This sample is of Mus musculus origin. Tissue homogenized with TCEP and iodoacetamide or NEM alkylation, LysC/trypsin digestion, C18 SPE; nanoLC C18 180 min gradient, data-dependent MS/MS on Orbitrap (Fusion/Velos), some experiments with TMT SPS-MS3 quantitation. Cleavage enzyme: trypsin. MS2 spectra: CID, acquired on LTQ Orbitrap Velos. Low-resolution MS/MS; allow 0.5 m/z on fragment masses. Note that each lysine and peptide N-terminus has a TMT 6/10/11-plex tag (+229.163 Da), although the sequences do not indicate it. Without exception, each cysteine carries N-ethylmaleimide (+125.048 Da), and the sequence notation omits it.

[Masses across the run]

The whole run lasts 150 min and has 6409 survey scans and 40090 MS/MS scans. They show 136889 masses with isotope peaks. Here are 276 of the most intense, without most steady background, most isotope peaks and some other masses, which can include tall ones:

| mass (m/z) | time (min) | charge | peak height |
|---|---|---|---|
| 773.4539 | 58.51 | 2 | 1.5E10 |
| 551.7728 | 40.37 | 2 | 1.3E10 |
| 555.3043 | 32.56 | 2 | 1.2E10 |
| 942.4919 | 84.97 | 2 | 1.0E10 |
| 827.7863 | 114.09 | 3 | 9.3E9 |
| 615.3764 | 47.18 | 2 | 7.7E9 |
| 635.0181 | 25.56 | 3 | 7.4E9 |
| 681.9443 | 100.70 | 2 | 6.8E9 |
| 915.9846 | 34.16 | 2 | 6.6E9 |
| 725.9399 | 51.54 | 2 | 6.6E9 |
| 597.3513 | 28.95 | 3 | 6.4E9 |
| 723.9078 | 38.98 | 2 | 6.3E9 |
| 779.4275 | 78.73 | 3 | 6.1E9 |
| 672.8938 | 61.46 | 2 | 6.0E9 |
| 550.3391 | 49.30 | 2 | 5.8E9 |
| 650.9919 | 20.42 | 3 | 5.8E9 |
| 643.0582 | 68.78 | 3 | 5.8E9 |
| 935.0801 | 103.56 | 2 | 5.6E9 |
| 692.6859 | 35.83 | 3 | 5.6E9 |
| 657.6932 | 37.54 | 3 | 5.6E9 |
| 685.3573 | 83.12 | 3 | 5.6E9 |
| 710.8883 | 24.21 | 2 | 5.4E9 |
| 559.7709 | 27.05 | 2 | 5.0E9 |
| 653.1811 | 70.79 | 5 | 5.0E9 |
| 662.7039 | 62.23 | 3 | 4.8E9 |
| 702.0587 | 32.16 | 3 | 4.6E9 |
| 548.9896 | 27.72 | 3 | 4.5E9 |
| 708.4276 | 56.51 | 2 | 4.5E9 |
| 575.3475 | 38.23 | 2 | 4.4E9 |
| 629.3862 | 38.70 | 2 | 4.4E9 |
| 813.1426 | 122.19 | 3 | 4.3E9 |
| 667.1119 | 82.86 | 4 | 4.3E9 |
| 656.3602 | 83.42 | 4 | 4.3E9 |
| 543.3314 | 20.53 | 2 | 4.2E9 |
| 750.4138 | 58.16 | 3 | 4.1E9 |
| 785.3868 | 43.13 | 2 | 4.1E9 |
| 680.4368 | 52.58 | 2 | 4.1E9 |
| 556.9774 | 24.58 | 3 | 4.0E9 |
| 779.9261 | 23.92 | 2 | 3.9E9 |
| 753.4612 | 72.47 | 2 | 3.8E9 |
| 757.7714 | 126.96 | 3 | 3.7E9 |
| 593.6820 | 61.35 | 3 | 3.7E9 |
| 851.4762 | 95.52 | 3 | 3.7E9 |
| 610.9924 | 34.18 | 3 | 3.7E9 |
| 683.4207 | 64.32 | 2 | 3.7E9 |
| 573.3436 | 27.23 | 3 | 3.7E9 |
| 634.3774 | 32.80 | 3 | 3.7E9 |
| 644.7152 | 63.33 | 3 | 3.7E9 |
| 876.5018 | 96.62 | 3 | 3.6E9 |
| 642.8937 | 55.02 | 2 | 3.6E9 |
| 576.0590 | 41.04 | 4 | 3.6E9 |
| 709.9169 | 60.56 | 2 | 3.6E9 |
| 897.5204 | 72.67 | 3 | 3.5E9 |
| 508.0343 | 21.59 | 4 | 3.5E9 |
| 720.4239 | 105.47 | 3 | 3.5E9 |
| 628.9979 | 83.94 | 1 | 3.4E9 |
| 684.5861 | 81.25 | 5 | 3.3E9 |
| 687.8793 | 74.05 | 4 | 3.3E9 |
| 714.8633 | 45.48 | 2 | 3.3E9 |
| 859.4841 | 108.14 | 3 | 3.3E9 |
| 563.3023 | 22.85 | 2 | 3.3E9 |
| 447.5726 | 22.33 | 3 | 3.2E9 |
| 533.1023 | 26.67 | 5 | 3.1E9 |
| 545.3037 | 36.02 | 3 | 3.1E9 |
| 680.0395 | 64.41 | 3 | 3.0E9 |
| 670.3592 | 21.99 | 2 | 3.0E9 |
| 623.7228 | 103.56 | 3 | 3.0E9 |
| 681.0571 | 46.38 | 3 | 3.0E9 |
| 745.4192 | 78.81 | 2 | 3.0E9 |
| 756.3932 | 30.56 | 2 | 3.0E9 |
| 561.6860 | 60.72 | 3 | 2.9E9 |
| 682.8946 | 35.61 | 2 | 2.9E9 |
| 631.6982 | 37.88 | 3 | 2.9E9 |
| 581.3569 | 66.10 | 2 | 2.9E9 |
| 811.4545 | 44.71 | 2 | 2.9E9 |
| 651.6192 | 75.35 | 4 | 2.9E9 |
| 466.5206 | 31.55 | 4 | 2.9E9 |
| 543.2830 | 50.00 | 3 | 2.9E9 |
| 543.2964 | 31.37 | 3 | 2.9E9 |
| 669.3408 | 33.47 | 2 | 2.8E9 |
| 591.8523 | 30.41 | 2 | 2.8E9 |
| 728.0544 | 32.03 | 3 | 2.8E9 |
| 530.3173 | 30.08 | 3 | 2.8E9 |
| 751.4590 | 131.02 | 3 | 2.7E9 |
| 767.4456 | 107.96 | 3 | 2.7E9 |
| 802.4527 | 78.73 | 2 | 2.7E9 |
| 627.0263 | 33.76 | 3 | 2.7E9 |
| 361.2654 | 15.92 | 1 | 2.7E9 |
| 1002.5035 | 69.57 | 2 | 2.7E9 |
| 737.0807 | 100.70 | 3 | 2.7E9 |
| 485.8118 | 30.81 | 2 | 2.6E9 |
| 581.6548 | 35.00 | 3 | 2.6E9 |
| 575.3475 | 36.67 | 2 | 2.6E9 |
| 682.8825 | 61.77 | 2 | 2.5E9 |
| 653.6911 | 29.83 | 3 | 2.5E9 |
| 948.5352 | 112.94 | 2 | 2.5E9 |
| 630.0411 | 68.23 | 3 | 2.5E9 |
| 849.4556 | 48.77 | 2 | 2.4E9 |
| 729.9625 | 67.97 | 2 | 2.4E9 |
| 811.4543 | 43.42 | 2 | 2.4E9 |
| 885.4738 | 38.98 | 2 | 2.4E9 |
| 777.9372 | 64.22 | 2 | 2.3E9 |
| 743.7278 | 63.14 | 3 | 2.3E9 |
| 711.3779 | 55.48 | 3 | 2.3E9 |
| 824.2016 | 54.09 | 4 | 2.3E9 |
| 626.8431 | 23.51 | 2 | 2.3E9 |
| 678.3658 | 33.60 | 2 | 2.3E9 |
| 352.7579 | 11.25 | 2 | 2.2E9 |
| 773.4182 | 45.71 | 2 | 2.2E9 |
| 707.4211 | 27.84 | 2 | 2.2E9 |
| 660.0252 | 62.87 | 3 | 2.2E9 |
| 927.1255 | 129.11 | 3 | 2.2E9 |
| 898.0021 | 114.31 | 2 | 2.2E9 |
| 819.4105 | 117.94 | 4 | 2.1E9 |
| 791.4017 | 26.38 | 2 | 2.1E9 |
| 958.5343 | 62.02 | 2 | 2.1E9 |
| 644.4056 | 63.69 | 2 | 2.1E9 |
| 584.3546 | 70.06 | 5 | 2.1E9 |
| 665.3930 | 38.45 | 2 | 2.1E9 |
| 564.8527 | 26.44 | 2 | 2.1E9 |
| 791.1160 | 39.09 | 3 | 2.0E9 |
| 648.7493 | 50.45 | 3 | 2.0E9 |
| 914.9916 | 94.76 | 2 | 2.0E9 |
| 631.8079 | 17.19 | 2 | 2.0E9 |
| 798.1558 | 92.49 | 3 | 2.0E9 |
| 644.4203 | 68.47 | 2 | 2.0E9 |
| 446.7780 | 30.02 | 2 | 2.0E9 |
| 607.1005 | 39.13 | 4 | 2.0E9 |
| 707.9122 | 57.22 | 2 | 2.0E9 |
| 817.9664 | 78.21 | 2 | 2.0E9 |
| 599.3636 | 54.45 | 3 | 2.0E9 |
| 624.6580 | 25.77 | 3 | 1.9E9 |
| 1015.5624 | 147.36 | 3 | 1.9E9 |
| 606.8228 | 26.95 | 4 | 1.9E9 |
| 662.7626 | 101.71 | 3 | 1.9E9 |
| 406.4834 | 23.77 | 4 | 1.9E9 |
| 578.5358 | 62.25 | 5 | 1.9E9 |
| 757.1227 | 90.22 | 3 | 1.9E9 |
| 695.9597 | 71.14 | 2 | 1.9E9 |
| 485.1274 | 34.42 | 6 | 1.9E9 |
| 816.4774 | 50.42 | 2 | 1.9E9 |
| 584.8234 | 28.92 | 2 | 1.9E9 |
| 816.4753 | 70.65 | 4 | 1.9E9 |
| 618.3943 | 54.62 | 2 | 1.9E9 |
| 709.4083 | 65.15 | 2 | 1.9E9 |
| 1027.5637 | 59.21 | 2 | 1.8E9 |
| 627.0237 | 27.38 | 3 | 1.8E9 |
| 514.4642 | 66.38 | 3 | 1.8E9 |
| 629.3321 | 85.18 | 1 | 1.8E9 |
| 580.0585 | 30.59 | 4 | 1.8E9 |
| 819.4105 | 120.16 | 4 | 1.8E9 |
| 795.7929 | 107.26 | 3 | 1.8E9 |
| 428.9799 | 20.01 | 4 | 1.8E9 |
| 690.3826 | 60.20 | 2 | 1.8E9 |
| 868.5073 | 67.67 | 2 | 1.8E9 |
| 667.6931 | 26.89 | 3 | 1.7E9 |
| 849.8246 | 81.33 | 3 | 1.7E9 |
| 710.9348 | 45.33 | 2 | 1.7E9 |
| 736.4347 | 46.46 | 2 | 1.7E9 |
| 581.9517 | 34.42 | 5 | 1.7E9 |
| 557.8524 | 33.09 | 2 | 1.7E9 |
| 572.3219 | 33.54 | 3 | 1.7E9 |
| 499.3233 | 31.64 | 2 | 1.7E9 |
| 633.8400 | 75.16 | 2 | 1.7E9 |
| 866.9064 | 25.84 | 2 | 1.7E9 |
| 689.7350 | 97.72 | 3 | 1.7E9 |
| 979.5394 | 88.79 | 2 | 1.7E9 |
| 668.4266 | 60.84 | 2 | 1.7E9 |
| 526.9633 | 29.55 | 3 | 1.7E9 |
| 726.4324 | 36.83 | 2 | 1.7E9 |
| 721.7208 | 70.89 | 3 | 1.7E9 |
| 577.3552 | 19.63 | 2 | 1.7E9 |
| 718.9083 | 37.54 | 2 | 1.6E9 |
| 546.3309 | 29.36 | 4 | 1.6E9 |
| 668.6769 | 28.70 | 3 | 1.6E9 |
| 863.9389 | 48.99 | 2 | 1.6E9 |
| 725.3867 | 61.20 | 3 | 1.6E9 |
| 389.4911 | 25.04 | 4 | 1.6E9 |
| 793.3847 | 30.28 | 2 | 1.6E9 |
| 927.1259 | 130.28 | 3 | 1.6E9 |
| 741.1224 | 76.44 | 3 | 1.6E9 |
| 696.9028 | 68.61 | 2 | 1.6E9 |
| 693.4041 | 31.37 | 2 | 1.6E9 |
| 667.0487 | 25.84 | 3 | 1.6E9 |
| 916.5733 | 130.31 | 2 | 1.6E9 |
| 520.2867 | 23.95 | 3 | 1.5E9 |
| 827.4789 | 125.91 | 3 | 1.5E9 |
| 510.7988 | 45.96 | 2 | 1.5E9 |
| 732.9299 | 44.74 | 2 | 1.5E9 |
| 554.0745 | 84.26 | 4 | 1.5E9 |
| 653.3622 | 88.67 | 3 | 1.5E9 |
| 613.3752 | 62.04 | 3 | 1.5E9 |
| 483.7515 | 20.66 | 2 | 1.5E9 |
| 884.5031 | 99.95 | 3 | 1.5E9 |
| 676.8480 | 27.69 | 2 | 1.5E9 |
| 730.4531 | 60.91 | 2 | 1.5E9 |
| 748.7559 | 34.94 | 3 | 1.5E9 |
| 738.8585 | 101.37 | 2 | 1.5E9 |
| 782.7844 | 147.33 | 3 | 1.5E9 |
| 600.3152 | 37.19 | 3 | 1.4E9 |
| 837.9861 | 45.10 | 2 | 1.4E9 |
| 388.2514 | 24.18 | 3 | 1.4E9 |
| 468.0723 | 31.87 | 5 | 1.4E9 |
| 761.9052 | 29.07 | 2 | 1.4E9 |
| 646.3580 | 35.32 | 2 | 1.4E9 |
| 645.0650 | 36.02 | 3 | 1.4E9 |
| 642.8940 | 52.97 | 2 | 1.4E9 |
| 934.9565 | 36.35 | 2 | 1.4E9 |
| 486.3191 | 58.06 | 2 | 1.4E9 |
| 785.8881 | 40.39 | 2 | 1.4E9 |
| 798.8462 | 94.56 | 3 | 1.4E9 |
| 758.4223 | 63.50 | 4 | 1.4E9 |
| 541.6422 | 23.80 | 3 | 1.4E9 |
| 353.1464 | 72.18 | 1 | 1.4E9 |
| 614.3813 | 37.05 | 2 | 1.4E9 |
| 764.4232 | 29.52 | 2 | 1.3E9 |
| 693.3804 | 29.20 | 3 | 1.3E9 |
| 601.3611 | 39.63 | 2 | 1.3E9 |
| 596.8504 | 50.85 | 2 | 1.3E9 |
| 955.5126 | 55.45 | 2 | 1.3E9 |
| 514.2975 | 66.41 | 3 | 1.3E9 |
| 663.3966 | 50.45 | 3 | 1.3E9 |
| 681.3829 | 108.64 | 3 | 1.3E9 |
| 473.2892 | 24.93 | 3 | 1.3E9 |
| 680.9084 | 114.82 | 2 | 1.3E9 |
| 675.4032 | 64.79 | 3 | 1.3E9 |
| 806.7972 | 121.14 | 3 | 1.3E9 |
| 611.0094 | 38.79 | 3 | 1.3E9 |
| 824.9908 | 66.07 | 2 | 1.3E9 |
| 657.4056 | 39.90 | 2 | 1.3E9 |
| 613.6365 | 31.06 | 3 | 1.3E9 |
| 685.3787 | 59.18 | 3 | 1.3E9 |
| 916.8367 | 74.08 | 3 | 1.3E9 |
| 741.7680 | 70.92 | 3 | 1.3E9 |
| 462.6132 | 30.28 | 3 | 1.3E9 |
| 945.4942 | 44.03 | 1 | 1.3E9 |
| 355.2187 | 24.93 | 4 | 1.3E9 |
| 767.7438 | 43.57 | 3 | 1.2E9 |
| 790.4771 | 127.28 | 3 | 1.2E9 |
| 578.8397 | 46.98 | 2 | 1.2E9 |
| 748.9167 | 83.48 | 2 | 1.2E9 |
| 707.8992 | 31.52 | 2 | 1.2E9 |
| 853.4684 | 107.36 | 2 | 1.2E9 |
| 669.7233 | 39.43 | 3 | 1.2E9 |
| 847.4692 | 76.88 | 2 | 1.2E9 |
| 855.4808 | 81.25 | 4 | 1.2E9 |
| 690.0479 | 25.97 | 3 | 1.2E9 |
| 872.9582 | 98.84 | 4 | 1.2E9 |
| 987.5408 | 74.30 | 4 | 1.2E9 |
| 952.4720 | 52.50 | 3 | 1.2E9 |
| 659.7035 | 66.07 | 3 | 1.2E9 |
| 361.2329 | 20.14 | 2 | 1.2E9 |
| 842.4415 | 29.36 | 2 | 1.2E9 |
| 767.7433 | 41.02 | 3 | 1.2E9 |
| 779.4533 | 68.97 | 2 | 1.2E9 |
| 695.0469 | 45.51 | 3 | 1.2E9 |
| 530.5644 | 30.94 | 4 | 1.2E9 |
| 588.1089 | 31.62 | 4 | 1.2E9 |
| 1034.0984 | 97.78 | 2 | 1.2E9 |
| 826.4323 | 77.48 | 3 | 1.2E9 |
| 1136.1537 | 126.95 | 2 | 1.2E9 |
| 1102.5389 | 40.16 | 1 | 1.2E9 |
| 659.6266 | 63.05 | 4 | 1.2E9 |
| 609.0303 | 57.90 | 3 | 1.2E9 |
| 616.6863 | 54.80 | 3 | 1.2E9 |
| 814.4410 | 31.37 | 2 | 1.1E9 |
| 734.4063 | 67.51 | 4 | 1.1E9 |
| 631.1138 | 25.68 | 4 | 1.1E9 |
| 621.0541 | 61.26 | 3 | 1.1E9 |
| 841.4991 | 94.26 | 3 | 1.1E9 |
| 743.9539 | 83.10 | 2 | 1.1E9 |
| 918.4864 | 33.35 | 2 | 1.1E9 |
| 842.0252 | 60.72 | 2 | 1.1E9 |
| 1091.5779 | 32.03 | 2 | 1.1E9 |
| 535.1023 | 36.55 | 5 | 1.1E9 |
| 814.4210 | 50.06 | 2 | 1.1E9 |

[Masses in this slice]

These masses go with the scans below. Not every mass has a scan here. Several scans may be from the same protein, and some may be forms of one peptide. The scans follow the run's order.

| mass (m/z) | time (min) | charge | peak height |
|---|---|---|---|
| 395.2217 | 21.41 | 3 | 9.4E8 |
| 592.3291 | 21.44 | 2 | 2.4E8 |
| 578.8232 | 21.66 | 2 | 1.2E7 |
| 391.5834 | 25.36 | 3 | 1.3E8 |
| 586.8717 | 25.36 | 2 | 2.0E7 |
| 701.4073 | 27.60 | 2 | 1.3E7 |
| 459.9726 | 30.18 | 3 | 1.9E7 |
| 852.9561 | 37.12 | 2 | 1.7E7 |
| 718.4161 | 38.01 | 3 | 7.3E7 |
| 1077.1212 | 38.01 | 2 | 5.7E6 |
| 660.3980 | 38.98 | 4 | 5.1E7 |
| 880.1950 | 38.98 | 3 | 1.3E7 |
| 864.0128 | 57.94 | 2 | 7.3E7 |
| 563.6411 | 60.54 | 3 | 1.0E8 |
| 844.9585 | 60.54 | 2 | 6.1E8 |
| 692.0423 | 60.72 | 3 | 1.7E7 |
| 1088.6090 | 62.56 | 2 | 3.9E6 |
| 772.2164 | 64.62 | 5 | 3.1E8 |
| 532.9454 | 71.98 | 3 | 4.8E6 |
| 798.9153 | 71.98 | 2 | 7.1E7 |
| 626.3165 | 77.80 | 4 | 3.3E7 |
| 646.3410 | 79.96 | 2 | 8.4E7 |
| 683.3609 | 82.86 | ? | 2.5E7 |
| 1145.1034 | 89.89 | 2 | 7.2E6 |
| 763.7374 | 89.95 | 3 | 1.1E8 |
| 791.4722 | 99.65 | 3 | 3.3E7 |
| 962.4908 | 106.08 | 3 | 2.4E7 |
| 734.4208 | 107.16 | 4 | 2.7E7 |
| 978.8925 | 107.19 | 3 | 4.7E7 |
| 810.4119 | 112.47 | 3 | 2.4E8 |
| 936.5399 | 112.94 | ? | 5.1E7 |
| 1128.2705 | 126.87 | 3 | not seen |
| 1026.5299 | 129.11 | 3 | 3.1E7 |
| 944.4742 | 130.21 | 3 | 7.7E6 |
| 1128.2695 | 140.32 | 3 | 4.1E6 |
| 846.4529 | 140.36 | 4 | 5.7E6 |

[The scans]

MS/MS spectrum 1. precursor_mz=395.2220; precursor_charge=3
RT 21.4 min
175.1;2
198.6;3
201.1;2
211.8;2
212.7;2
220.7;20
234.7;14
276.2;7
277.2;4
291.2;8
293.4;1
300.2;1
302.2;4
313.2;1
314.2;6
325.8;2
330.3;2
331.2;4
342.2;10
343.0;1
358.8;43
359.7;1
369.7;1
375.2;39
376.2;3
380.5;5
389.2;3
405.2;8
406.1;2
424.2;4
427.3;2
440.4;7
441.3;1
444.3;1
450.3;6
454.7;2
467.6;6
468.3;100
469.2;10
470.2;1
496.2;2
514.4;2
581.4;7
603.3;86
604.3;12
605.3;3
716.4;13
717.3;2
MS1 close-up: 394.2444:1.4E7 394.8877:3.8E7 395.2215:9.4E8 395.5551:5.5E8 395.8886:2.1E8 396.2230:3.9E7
Ions assigned:
276.2: y2
375.2: y3
603.3: y4
302.2: y4^2
716.4: y5
358.8: y5^2
331.2: b1
468.3: b2
234.7: b2^2
581.4: b3
291.2: b3^2
405.2: b4^2
450.3: b2-H2O
376.2: y3 M+1
469.2: b2 M+1
604.3: y4 M+1
717.3: y5 M+1
Top candidate: THICVTR
Certainty: 0.99
Protein: Long-chain specific acyl-CoA dehydrogenase, mitochondrial (Acadl, P51174)

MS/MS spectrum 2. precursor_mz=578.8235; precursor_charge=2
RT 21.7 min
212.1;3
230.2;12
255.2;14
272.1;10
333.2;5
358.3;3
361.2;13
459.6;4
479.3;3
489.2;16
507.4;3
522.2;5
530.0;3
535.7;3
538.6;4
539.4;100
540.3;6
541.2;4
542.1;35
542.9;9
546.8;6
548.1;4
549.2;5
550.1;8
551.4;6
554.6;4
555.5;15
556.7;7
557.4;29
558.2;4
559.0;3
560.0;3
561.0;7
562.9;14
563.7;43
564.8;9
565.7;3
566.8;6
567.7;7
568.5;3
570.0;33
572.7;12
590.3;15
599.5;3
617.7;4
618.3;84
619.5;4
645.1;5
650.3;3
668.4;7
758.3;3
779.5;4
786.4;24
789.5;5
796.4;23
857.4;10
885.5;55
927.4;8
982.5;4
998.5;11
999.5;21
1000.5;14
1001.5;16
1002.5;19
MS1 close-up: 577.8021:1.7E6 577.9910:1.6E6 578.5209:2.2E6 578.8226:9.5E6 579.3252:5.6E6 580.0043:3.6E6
Ions assigned:
272.1: y2
539.4: y5
668.4: y6
796.4: y7
361.2: b1
489.2: b2
618.3: b3
786.4: b5
885.5: b6
982.5: b7
255.2: y2-NH3
522.2: y5-NH3
650.3: y6-H2O
779.5: y7-NH3
333.2: a1
590.3: a3
857.4: a6
570.0: p-H2O^2
540.3: y5 M+1
619.5: b3 M+1
Top candidate: MQEPAVPR
Certainty: 0.99
Protein: Acyl-CoA dehydrogenase family member 10 (Acad10, Q8K370)

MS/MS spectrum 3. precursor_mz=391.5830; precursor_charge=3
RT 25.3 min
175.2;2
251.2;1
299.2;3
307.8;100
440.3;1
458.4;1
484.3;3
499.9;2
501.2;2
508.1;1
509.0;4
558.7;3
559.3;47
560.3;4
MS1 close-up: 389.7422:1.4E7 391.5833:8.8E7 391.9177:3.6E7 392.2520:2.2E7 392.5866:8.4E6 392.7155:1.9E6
Ions assigned:
175.2: y1
307.8: y5^2
559.3: b3
499.9: b7^2
484.3: y4-NH3
560.3: b3 M+1
Top candidate: LTDIGIRR
Certainty: 0.90
Protein: a variant or close relative of Long-chain specific acyl-CoA dehydrogenase, mitochondrial (Acadl, P51174)

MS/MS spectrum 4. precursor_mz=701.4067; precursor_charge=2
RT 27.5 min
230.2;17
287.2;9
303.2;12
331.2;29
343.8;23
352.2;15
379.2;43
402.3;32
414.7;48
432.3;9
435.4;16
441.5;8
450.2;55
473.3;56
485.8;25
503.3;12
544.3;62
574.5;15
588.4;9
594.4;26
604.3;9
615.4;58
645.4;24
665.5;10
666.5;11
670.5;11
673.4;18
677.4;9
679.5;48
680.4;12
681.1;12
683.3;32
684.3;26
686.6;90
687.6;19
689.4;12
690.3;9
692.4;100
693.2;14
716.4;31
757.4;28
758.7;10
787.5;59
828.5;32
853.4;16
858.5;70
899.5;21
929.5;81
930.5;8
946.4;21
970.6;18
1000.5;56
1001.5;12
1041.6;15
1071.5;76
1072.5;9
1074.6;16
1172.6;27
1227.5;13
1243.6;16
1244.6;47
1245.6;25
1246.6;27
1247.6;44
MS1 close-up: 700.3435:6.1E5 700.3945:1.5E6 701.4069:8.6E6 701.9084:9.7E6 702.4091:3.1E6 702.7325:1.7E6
Ions assigned:
432.3: y4
503.3: y5
645.4: y7
716.4: y8
787.5: y9
858.5: y10
929.5: y11
1000.5: y12
1071.5: y13
331.2: b1
402.3: b2
473.3: b3
544.3: b4
615.4: b5
686.6: b6
757.4: b7
828.5: b8
899.5: b9
970.6: b10
1041.6: b11
1227.5: b13
303.2: a1
692.4: p-H2O^2
687.6: b6 M+1
930.5: y11 M+1
1001.5: y12 M+1
1072.5: y13 M+1
Top candidate: TAAAAAAAAAAVSR
Certainty: 0.99
Protein: E3 ubiquitin-protein ligase ZFP91 (Zfp91, Q62511)

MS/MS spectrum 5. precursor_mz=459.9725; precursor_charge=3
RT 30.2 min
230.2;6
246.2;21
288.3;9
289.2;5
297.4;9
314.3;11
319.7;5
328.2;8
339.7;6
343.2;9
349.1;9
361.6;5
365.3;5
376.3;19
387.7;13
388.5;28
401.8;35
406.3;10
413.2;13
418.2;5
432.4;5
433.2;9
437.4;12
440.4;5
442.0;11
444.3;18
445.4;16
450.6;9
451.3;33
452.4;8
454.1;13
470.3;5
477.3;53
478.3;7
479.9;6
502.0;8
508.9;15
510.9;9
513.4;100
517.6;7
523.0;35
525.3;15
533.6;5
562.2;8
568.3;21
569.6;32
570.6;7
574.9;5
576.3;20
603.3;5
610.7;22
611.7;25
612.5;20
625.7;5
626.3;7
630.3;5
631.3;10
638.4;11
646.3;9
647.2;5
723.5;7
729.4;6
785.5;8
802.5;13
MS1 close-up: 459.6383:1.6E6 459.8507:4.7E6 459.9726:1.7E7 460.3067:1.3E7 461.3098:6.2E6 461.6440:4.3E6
Ions assigned:
376.3: y1
477.3: y2
576.3: y3
723.5: y4
328.2: b4^2
802.5: b5
401.8: b5^2
451.3: b6^2
502.0: b7^2
525.3: b3-NH3
454.1: p-H2O^3
478.3: y2 M+1
Top candidate: RGVLFVTK
Certainty: 0.95
Protein: Intermembrane lipid transfer protein VPS13A (Vps13a, Q5H8C4)

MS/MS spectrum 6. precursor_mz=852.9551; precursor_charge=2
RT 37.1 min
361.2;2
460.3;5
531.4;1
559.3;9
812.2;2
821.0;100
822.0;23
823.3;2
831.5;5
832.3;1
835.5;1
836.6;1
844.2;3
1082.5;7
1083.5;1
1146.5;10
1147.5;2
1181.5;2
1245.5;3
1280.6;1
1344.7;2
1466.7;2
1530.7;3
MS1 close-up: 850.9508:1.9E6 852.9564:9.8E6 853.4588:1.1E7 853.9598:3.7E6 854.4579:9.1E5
Ions assigned:
1146.5: y10
1245.5: y11
1344.7: y12
361.2: b1
460.3: b2
559.3: b3
1530.7: b12
531.4: a3
1147.5: y10 M+1
Top candidate: MVVPSM[Oxidation]ANQVIDR
Certainty: 0.90
Protein: a variant or close relative of Acyl-CoA dehydrogenase family member 10 (Acad10, Q8K370)

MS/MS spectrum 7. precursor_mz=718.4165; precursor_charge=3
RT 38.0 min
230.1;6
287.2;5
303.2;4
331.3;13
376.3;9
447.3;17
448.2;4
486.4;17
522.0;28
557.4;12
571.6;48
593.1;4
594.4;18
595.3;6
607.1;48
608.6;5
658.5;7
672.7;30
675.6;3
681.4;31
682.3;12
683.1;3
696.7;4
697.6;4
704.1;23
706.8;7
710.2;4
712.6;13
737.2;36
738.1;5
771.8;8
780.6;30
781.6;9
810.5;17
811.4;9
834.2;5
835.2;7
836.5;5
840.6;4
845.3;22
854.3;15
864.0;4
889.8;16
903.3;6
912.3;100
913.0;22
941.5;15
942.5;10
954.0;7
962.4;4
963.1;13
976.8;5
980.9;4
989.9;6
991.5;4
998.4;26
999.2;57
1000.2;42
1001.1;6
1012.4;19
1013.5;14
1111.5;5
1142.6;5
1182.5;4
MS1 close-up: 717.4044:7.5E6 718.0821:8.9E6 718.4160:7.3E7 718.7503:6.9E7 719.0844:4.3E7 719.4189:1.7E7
Ions assigned:
376.3: y1
447.3: y2
594.4: y3
681.4: y4
810.5: y5
941.5: y6
1012.4: y7
1111.5: y8
835.2: y11^2
912.3: y13^2
331.3: b1
486.4: b5^2
522.0: b6^2
571.6: b7^2
607.1: b8^2
672.7: b9^2
737.2: b10^2
780.6: b11^2
854.3: b12^2
889.8: b13^2
303.2: a1
712.6: p-H2O^3
448.2: y2 M+1
595.3: y3 M+1
682.3: y4 M+1
811.4: y5 M+1
942.5: y6 M+1
1013.5: y7 M+1
Top candidate: TPGKEAVAMESFAK
Certainty: 0.99
Protein: T-complex protein 1 subunit beta (Cct2, P80314)

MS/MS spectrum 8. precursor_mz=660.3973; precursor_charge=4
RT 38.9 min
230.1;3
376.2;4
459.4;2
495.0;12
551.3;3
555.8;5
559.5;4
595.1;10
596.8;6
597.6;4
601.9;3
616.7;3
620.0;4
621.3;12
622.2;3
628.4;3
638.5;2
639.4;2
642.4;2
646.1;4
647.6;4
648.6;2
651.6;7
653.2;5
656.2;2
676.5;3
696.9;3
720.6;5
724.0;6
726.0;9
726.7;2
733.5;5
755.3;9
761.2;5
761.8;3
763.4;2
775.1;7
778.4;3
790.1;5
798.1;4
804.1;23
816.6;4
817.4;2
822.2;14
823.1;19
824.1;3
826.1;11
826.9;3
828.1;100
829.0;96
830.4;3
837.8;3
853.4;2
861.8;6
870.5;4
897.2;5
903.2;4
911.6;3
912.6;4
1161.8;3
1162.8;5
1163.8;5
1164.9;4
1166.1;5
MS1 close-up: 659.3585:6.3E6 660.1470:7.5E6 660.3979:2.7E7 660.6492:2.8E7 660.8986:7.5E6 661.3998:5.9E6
Ions assigned:
376.2: y1
733.5: y2
495.0: y5^2
595.1: y7^2
724.0: y9^2
621.3: y11^3
1161.8: y15^2
551.3: b3
778.4: b5
726.0: b9^2
826.1: b11^2
897.2: b13^2
755.3: b15^3
Top candidate: SYALNGKEEAEAALKK
Certainty: 0.99
Protein: Regulator of microtubule dynamics protein 3 (Rmdn3, Q3UJU9)

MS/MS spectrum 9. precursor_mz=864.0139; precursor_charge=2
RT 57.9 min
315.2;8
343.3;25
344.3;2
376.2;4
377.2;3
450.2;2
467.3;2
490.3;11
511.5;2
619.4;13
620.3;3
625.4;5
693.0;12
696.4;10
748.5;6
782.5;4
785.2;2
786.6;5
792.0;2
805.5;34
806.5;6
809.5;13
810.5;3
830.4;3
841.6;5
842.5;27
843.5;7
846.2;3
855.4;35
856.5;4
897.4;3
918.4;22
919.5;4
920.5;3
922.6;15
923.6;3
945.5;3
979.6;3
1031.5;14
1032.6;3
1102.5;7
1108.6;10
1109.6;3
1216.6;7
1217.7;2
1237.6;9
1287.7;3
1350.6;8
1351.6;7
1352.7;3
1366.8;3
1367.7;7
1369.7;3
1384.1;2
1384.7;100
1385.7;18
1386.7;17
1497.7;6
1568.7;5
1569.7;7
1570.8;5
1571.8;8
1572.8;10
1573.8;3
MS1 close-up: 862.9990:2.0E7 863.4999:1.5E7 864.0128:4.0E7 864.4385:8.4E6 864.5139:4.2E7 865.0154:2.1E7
Ions assigned:
376.2: y1
490.3: y2
619.4: y3
748.5: y4
805.5: y5
918.4: y6
1031.5: y7
1102.5: y8
1216.6: y9
1287.7: y10
1384.7: y11
693.0: y11^2
343.3: b1
511.5: b3
625.4: b4
696.4: b5
809.5: b6
922.6: b7
979.6: b8
1108.6: b9
1237.6: b10
1366.8: y11-H2O
1367.7: y11-NH3
315.2: a1
855.4: p-H2O^2
620.3: y3 M+1
806.5: y5 M+1
810.5: b6 M+1
919.5: y6 M+1
923.6: b7 M+1
1032.6: y7 M+1
1109.6: b9 M+1
1217.7: y9 M+1
1385.7: y11 M+1
Top candidate: LPANALLGEENK
Certainty: 0.99
Protein: Long-chain specific acyl-CoA dehydrogenase, mitochondrial (Acadl, P51174)

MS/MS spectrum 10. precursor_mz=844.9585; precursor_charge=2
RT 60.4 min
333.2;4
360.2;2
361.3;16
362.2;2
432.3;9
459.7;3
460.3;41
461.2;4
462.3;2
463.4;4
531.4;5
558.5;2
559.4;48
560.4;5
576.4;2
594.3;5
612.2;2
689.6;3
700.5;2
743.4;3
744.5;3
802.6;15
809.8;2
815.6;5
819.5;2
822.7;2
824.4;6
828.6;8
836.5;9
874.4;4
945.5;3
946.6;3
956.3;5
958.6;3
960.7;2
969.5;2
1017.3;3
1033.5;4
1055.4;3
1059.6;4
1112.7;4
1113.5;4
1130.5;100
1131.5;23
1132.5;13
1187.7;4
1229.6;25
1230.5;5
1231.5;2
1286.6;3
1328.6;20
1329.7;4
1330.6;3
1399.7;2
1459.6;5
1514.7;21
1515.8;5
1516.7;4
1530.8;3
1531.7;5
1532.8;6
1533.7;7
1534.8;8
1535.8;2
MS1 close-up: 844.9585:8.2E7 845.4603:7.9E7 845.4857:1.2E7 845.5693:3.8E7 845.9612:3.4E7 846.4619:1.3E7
Against scan 6, the neutral mass is about 15.99 Da lighter. Recurring here: scan 6's b1, b2 and b3. Moved by the same mass: scan 6's b12 to 1514.7, y10 to 1130.5, y11 to 1229.6, y12 to 1328.6.
Ions assigned:
744.5: y6
815.6: y7
946.6: y8
1033.5: y9
1130.5: y10
1229.6: y11
1328.6: y12
361.3: b1
460.3: b2
559.4: b3
743.4: b5
874.4: b6
945.5: b7
1059.6: b8
1187.7: b9
1286.6: b10
1399.7: b11
1514.7: b12
1112.7: y10-H2O
333.2: a1
432.3: a2
531.4: a3
362.2: b1 M+1
461.2: b2 M+1
560.4: b3 M+1
1131.5: y10 M+1
1230.5: y11 M+1
1329.7: y12 M+1
1515.8: b12 M+1
Top candidate: MVVPSMANQVIDR
Certainty: 0.99
Protein: a variant or close relative of Acyl-CoA dehydrogenase family member 10 (Acad10, Q8K370)

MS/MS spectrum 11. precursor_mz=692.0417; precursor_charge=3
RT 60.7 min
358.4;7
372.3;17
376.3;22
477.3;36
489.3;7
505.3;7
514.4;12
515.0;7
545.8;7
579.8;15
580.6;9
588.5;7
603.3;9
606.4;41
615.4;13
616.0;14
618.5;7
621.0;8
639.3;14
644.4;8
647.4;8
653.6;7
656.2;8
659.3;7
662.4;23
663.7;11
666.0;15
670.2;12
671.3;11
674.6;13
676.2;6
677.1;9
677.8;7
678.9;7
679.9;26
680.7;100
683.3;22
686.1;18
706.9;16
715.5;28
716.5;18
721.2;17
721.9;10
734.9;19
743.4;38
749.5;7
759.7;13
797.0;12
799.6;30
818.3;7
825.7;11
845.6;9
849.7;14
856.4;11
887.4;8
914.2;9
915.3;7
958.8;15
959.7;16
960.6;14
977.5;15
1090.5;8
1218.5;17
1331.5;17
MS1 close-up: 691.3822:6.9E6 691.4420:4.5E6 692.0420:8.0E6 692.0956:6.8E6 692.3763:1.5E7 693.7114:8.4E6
Ions assigned:
376.3: y1
477.3: y2
606.4: y3
743.4: y4
372.3: y4^2
856.4: y5
663.7: y8^2
706.9: y9^2
887.4: y12^2
662.4: b4
749.5: b5
977.5: b6
489.3: b6^2
1090.5: b7
545.8: b7^2
1218.5: b8
734.9: b10^2
799.6: b11^2
588.5: y3-H2O
644.4: b4-H2O
686.1: p-H2O^3
Top candidate: AFVDSCLQLHETK
Certainty: 0.99
Protein: Long-chain specific acyl-CoA dehydrogenase, mitochondrial (Acadl, P51174)

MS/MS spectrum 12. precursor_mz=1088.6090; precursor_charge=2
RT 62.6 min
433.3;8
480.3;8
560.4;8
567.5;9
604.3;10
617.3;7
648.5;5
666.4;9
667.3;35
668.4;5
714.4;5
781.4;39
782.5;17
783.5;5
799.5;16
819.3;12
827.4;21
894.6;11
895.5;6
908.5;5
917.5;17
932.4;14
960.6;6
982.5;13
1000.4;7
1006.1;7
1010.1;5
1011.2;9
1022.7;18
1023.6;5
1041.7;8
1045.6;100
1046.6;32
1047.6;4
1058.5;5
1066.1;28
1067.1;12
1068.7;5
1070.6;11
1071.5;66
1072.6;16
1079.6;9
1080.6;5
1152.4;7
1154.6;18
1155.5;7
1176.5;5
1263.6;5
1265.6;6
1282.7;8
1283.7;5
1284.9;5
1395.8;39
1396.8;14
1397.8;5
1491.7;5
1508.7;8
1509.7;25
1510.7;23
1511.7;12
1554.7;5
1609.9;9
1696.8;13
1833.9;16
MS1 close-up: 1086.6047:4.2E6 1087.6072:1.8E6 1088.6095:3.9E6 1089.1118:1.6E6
Ions assigned:
433.3: y2
667.3: y4
895.5: y6
982.5: y7
1154.6: y9
1282.7: y10
1395.8: y11
1609.9: y13
1696.8: y14
1833.9: y15
917.5: y15^2
480.3: b2
666.4: b4
781.4: b5
894.6: b6
1022.7: b7
1509.7: b12
1265.6: y10-NH3
908.5: y15-H2O^2
648.5: b4-H2O
1176.5: b9-H2O
1263.6: b10-H2O
1491.7: b12-H2O
1079.6: p-H2O^2
668.4: y4 M+1
1023.6: b7 M+1
1155.5: y9 M+1
1283.7: y10 M+1
1396.8: y11 M+1
Top candidate: IHSVDLQATSLDSFGK
Certainty: 0.99
Protein: Acyl-CoA dehydrogenase family member 10 (Acad10, Q8K370)

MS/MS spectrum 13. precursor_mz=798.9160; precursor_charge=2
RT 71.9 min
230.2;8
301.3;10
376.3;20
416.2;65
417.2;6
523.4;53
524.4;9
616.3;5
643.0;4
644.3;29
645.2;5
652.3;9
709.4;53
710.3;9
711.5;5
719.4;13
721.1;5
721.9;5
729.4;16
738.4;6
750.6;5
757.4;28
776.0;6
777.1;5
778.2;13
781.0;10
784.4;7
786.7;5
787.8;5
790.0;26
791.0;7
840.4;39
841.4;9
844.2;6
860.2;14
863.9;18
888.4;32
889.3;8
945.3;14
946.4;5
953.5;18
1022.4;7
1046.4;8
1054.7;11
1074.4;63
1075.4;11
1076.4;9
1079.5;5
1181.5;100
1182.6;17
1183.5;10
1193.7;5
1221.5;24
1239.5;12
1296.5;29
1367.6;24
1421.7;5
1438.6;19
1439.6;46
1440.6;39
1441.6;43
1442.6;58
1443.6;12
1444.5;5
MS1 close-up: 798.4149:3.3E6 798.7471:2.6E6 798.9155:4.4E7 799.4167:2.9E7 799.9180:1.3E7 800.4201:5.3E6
Ions assigned:
376.3: y1
523.4: y2
652.3: y3
709.4: y4
840.4: y5
953.5: y6
1181.5: y7
1296.5: y8
301.3: b1
416.2: b2
644.3: b3
757.4: b4
888.4: b5
945.3: b6
1074.4: b7
1221.5: b8
616.3: a3
1046.4: a7
790.0: p-H2O^2
417.2: b2 M+1
524.4: y2 M+1
645.2: b3 M+1
710.3: y4 M+1
841.4: y5 M+1
889.3: b5 M+1
946.4: b6 M+1
1075.4: b7 M+1
1182.6: y7 M+1
Top candidate: ADCLMGEFK
Certainty: 0.99
Protein: Myoferlin (Myof, Q69ZN7)

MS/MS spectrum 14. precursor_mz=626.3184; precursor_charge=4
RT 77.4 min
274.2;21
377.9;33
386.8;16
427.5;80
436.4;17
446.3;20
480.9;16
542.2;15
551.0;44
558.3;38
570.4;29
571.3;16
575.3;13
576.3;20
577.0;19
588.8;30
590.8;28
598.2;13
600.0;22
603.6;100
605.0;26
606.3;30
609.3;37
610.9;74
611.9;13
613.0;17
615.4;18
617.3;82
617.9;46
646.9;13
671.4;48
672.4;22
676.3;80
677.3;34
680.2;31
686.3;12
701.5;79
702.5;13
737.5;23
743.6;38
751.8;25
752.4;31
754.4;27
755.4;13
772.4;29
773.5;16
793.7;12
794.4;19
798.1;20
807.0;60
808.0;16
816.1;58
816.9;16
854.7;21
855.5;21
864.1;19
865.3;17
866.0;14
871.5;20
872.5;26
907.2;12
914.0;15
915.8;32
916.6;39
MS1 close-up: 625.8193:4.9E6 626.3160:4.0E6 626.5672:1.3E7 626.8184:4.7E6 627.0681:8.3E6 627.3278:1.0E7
Ions assigned:
610.9: y9^2
576.3: b9^2
914.0: y15^2 or b15^2
Top candidate: ALMMESGTTMVGYQPQGDK
Certainty: 0.60
Runners-up: another sequence or form, 0.40
Protein: Glutamate decarboxylase 1 (Gad1, P48318), if the peptide is right

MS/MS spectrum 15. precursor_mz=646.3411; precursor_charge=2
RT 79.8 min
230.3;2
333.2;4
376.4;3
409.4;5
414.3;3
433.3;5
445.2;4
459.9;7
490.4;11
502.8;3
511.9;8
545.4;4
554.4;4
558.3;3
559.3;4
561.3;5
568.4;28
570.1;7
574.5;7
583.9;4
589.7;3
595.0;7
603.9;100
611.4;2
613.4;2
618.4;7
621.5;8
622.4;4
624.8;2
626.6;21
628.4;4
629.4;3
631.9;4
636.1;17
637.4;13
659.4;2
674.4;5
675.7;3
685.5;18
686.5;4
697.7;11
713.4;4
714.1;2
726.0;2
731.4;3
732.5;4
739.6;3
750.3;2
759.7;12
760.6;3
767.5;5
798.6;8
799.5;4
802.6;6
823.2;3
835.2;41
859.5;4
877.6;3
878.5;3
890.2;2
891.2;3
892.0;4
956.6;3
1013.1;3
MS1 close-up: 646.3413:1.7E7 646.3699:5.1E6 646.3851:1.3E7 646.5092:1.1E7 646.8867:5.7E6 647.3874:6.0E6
Ions assigned: none
Top candidate: not identified

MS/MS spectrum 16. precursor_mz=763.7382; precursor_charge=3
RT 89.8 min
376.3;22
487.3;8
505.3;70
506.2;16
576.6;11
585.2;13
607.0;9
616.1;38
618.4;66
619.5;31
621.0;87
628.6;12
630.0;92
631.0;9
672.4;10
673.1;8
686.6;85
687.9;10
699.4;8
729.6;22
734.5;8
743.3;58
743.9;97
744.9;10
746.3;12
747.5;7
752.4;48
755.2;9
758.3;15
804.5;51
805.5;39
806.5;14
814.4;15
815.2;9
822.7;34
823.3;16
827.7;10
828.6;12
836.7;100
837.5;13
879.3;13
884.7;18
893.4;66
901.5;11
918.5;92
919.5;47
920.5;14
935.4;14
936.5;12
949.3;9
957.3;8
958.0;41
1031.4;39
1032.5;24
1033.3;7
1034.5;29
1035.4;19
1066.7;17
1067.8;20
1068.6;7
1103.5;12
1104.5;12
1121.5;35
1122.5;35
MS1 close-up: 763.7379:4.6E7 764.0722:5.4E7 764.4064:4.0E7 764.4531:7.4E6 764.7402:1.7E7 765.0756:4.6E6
Ions assigned:
376.3: y1
505.3: y2
618.4: y3
804.5: y4
918.5: y5
585.2: y7^2
628.6: y8^2
823.3: y11^2
935.4: b4
1034.5: b5
1121.5: b6
630.0: b7^2
686.6: b8^2
743.3: b9^2
836.7: b10^2
893.4: b11^2
487.3: y2-H2O
901.5: y5-NH3
1103.5: b6-H2O
734.5: b9-H2O^2
506.2: y2 M+1
619.5: y3 M+1
919.5: y5 M+1
1035.4: b5 M+1
Top candidate: WCYQVSHLNWLEK
Certainty: 0.99
Protein: Regulator of microtubule dynamics protein 3 (Rmdn3, Q3UJU9)

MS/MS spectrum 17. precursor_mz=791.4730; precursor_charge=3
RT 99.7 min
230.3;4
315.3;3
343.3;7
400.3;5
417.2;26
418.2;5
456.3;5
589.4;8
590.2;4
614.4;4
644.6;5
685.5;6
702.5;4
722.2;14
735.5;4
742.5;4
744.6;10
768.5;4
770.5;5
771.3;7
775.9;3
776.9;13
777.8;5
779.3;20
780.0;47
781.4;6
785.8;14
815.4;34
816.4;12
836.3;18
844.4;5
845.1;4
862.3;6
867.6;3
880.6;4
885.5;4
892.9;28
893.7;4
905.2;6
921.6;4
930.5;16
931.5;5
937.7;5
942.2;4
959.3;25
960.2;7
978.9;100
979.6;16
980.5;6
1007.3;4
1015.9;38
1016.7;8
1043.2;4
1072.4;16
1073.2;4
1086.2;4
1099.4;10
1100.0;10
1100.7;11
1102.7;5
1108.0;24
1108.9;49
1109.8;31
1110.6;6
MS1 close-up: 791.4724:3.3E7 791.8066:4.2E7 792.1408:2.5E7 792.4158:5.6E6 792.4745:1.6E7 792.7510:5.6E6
Ions assigned:
417.2: y3
589.4: y5
702.5: y6
815.4: y7
930.5: y8
644.6: y9^2
744.6: y11^2
844.4: y13^2
959.3: y16^2
1015.9: y17^2
343.3: b1
456.3: b2
614.4: b4
885.5: b7
722.2: b10^2
779.3: b11^2
836.3: b12^2
892.9: b13^2
978.9: b15^2
1100.0: b17^2
400.3: y3-NH3
768.5: b6-H2O
867.6: b7-H2O
315.3: a1
418.2: y3 M+1
816.4: y7 M+1
931.5: y8 M+1
Top candidate: LIGTATVSLKDLIGDQNR
Certainty: 0.99
Protein: Myoferlin (Myof, Q69ZN7)

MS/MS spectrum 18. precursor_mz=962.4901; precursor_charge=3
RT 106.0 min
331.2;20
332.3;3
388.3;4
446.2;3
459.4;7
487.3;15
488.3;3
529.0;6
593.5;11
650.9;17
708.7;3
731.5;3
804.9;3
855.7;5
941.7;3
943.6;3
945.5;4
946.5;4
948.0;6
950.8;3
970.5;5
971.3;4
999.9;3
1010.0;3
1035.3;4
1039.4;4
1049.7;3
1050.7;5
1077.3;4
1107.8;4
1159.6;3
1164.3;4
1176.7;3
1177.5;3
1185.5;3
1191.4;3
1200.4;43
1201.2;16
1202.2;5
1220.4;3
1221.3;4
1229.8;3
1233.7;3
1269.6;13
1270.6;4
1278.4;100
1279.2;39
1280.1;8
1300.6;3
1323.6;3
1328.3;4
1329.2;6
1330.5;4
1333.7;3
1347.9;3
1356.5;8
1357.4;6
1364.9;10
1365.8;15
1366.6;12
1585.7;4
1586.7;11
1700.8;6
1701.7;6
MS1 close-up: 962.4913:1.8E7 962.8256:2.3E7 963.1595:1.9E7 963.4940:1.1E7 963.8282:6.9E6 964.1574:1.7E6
Ions assigned:
446.2: y4
529.0: y9^2
1185.5: y10
593.5: y10^2
1300.6: y11
650.9: y11^2
708.7: y12^2
855.7: y14^2
970.5: y16^2
1200.4: y20^2
388.3: b2
487.3: b3
731.5: b5
946.5: b7
1176.7: b9
1323.6: b10
1585.7: b12
1700.8: b13
1050.7: b16^2
1107.8: b17^2
1164.3: b18^2
1159.6: b9-NH3
459.4: a3
331.2: y3 or b1
1278.4: y22^2 or b20^2
488.3: b3 M+1
1701.7: b13 M+1
Top candidate: TGVPFSQMVFFDDENRNIIDVGR
Certainty: 0.99
Protein: Magnesium-dependent phosphatase 1 (Mdp1, Q9D967)

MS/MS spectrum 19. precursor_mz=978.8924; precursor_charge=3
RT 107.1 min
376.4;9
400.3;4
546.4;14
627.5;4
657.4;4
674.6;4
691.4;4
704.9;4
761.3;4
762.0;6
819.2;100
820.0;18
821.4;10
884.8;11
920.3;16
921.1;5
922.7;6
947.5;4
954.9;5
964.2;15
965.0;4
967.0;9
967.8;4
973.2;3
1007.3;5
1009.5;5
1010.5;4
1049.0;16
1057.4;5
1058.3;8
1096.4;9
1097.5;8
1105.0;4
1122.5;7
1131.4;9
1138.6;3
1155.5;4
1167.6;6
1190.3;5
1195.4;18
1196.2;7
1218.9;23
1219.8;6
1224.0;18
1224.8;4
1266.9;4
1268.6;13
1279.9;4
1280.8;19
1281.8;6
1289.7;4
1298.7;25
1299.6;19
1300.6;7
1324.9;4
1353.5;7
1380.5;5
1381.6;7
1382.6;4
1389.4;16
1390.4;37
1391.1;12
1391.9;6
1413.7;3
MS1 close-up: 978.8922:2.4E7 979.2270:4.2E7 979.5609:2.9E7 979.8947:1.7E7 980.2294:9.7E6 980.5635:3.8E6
Ions assigned:
376.4: y1
546.4: y3
674.6: y4
821.4: y5
922.7: y6
1009.5: y7
1096.4: y8
1167.6: y9
1298.7: y10
1413.7: y11
1190.3: y21^2
1218.9: y22^2
1268.6: y23^2
1324.9: y24^2
400.3: b2
627.5: b5
704.9: b13^2
819.2: b15^2
884.8: b16^2
920.3: b17^2
1007.3: b19^2
1131.4: b21^2
1195.4: b22^2
1224.0: b23^2
657.4: y4-NH3
1049.0: b20-NH3^2 or b20-H2O^2
1010.5: y7 M+1
1299.6: y10 M+1
Top candidate: GLVGAVTRPTGGIIDMASSTFQGIK
Certainty: 0.99
Protein: Intermembrane lipid transfer protein VPS13A (Vps13a, Q5H8C4)

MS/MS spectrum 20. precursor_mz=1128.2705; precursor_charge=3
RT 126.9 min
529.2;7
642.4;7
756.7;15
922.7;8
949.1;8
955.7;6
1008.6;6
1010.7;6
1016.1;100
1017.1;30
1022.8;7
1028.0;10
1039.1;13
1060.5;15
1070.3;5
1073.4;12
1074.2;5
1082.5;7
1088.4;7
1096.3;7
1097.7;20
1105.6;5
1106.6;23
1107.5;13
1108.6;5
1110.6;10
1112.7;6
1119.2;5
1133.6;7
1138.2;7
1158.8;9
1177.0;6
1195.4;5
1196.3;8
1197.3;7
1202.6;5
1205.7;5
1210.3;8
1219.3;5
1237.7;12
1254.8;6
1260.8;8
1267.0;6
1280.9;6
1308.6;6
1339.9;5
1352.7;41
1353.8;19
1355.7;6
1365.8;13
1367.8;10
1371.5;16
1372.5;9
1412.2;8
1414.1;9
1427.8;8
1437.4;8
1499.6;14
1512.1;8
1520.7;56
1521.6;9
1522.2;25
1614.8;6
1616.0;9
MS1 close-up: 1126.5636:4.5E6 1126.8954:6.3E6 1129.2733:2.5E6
Relative to scan 9, this peptide measures about 1655.78 Da heavier. Shared peaks include scan 9's b7 and b10. Moved by the same mass, divided by the ion's charge: that scan's y11^2 to 1520.7 (y24^2 here).
Ions assigned:
529.2: y4
642.4: y5
1016.1: y14^2
1073.4: y15^2
1138.2: y16^2
1202.6: y17^2
1520.7: y24^2
922.7: b7
1237.7: b10
1352.7: b11
1039.1: b15^2
1371.5: b20^2
1512.1: y24-H2O^2 or y24-NH3^2
1353.8: b11 M+1
Top candidate: LPANALLGEEN[Deamidated]KGFYYLMQELPQER
Certainty: 0.90
Protein: Long-chain specific acyl-CoA dehydrogenase, mitochondrial (Acadl, P51174)

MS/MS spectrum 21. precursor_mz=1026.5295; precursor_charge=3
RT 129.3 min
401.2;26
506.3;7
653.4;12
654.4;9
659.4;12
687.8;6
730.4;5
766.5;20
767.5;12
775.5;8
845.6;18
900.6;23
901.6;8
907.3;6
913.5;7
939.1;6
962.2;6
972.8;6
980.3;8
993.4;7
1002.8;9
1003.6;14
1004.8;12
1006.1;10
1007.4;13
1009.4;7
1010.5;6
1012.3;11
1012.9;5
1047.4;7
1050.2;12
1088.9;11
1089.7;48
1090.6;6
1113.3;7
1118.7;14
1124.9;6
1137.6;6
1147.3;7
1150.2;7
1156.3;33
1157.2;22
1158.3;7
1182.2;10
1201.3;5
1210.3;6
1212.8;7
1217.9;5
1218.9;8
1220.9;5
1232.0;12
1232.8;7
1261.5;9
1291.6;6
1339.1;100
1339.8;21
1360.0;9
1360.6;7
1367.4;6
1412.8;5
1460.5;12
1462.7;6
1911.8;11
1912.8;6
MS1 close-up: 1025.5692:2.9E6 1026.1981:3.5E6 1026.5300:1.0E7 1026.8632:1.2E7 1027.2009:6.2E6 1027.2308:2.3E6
Ions assigned:
401.2: y3
900.6: y7
1156.3: y17^2
1212.8: y18^2
1360.0: y20^2
506.3: b2
653.4: b3
766.5: b4
659.4: b7^2
845.6: b10^2
1002.8: b12^2
1088.9: b14^2
1182.2: b15^2
1232.0: b16^2
1339.1: b18^2
1050.2: y15-H2O^2
1147.3: y17-H2O^2
767.5: b4 M+1
901.6: y7 M+1
Top candidate: EFFLPPKGWEWEGDWVVDPER isolated at M+1
Certainty: 0.99
Protein: Myoferlin (Myof, Q69ZN7)

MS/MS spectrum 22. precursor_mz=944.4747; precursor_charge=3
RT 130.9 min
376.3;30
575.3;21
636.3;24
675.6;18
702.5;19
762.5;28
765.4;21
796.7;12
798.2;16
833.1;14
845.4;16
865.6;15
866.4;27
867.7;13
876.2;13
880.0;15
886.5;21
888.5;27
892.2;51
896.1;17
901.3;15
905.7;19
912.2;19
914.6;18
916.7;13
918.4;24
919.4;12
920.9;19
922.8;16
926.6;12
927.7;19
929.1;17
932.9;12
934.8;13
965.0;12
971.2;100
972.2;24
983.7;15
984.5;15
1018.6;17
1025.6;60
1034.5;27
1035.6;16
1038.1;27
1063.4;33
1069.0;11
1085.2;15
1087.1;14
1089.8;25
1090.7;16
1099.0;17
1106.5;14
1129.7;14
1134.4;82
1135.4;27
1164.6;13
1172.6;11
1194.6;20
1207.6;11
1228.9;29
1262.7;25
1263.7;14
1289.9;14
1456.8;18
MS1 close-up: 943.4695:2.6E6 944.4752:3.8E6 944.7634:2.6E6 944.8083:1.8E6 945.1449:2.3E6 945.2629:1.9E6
Ions assigned:
376.3: y1
636.3: y3
765.4: y4
866.4: y5
1207.6: y7
888.5: b6
1262.7: b9
762.5: b11^2
983.7: b14^2
1034.5: b15^2
1228.9: b18^2
1089.8: b16-H2O^2
1263.7: b9 M+1
Top candidate: SSQQDINFINFTCLTEMEK
Certainty: 0.90
Protein: Intermembrane lipid transfer protein VPS13A (Vps13a, Q5H8C4)

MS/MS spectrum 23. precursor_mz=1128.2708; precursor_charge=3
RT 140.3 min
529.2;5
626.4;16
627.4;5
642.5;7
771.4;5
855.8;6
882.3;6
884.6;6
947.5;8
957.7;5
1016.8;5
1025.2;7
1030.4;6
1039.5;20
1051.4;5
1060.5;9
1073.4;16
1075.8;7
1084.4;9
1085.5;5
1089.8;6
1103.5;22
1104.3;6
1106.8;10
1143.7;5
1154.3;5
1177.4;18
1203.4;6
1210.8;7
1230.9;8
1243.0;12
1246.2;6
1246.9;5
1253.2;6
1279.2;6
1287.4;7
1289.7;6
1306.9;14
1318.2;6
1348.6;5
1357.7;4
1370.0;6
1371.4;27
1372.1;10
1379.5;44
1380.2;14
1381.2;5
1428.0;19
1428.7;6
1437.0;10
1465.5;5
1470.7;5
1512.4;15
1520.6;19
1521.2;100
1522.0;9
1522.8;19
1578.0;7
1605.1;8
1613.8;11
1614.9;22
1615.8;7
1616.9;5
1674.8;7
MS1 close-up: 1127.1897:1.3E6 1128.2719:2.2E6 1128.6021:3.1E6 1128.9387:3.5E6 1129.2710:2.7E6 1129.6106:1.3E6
Same precursor as scan 20, but 13 min later. A modification may sit on another residue here, which would move the fragments between the two sites. Shared peaks include that scan's b15^2, b20^2, y4, y5 and y15^2.
Ions assigned:
529.2: y4
642.5: y5
771.4: y6
1030.4: y8
1143.7: y9
1073.4: y15^2
1230.9: y18^2
1287.4: y19^2
1379.5: y21^2
1437.0: y22^2
1521.2: y24^2
626.4: b4
957.7: b14^2
1039.5: b15^2
1177.4: b17^2
1243.0: b18^2
1306.9: b19^2
1371.4: b20^2
1605.1: b24^2
627.4: b4 M+1
Top candidate: LPAN[Deamidated]ALLGEENKGFYYLMQELPQER
Certainty: 0.90
Protein: Long-chain specific acyl-CoA dehydrogenase, mitochondrial (Acadl, P51174)

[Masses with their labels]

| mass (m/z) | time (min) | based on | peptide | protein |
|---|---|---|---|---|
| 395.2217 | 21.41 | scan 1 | THICVTR | Acadl |
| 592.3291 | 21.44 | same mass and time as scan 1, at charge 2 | THICVTR | Acadl |
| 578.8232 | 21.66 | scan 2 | MQEPAVPR | Acad10 |
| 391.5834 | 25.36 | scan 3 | LTDIGIRR | a variant or close relative of Acadl |
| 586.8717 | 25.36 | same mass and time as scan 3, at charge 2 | LTDIGIRR | a variant or close relative of Acadl |
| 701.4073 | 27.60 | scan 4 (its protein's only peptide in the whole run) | TAAAAAAAAAAVSR | Zfp91 (rests on one peptide) |
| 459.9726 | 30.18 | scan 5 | RGVLFVTK | Vps13a |
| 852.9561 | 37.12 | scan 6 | MVVPSM[Oxidation]ANQVIDR | a variant or close relative of Acad10 |
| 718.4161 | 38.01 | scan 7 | TPGKEAVAMESFAK | Cct2 |
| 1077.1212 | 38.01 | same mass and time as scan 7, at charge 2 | TPGKEAVAMESFAK | Cct2 |
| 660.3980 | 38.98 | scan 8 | SYALNGKEEAEAALKK | Rmdn3 |
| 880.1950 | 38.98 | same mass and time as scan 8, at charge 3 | SYALNGKEEAEAALKK | Rmdn3 |
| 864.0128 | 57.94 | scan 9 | LPANALLGEENK | Acadl |
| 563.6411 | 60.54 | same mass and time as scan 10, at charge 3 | MVVPSMANQVIDR | a variant or close relative of Acad10 |
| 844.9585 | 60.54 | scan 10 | MVVPSMANQVIDR | a variant or close relative of Acad10 |
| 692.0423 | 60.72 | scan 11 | AFVDSCLQLHETK | Acadl |
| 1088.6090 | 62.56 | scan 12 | IHSVDLQATSLDSFGK | Acad10 |
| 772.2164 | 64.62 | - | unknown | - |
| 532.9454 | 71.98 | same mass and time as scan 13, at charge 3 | ADCLMGEFK | Myof |
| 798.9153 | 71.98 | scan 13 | ADCLMGEFK | Myof |
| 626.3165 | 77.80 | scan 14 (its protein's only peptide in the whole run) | ALMMESGTTMVGYQPQGDK (uncertain) | Gad1, if the peptide is right (rests on one peptide) |
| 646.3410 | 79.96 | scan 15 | unknown | - |
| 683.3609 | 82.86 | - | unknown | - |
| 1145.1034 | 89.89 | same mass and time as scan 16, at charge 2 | WCYQVSHLNWLEK | Rmdn3 |
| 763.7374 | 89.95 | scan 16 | WCYQVSHLNWLEK | Rmdn3 |
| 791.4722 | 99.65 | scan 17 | LIGTATVSLKDLIGDQNR | Myof |
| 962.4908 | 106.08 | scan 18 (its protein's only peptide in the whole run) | TGVPFSQMVFFDDENRNIIDVGR | Mdp1 (rests on one peptide) |
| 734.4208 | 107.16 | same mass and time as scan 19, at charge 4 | GLVGAVTRPTGGIIDMASSTFQGIK | Vps13a |
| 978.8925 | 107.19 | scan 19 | GLVGAVTRPTGGIIDMASSTFQGIK | Vps13a |
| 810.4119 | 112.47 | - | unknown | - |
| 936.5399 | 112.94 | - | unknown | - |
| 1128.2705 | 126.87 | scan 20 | LPANALLGEEN[Deamidated]KGFYYLMQELPQER | Acadl |
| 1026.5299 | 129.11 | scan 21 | EFFLPPKGWEWEGDWVVDPER isolated at M+1 | Myof |
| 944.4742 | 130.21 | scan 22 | SSQQDINFINFTCLTEMEK | Vps13a |
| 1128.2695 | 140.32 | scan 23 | LPAN[Deamidated]ALLGEENKGFYYLMQELPQER | Acadl |
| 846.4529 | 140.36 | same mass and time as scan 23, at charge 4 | LPAN[Deamidated]ALLGEENKGFYYLMQELPQER | Acadl |

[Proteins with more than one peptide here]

- Scans 1, 3, 9, 11, 20 and 23: 5 peptides of Long-chain specific acyl-CoA dehydrogenase, mitochondrial (Acadl, P51174) or of its close relatives.
- Scans 2, 6, 10 and 12: 3 peptides of Acyl-CoA dehydrogenase family member 10 (Acad10, Q8K370) or of its close relatives.
- Scans 5, 19 and 22: 3 peptides of Intermembrane lipid transfer protein VPS13A (Vps13a, Q5H8C4). These scans cover residues 2166-2184, 2993-3017 and 3084-3091 of its 3166 residues.
- Scans 8 and 16: 2 peptides of Regulator of microtubule dynamics protein 3 (Rmdn3, Q3UJU9). These scans cover residues 300-315 and 373-385 of its 470 residues.
- Scans 13, 17 and 21: 3 peptides of Myoferlin (Myof, Q69ZN7). These scans cover residues 80-97, 273-281 and 884-904 of its 2048 residues.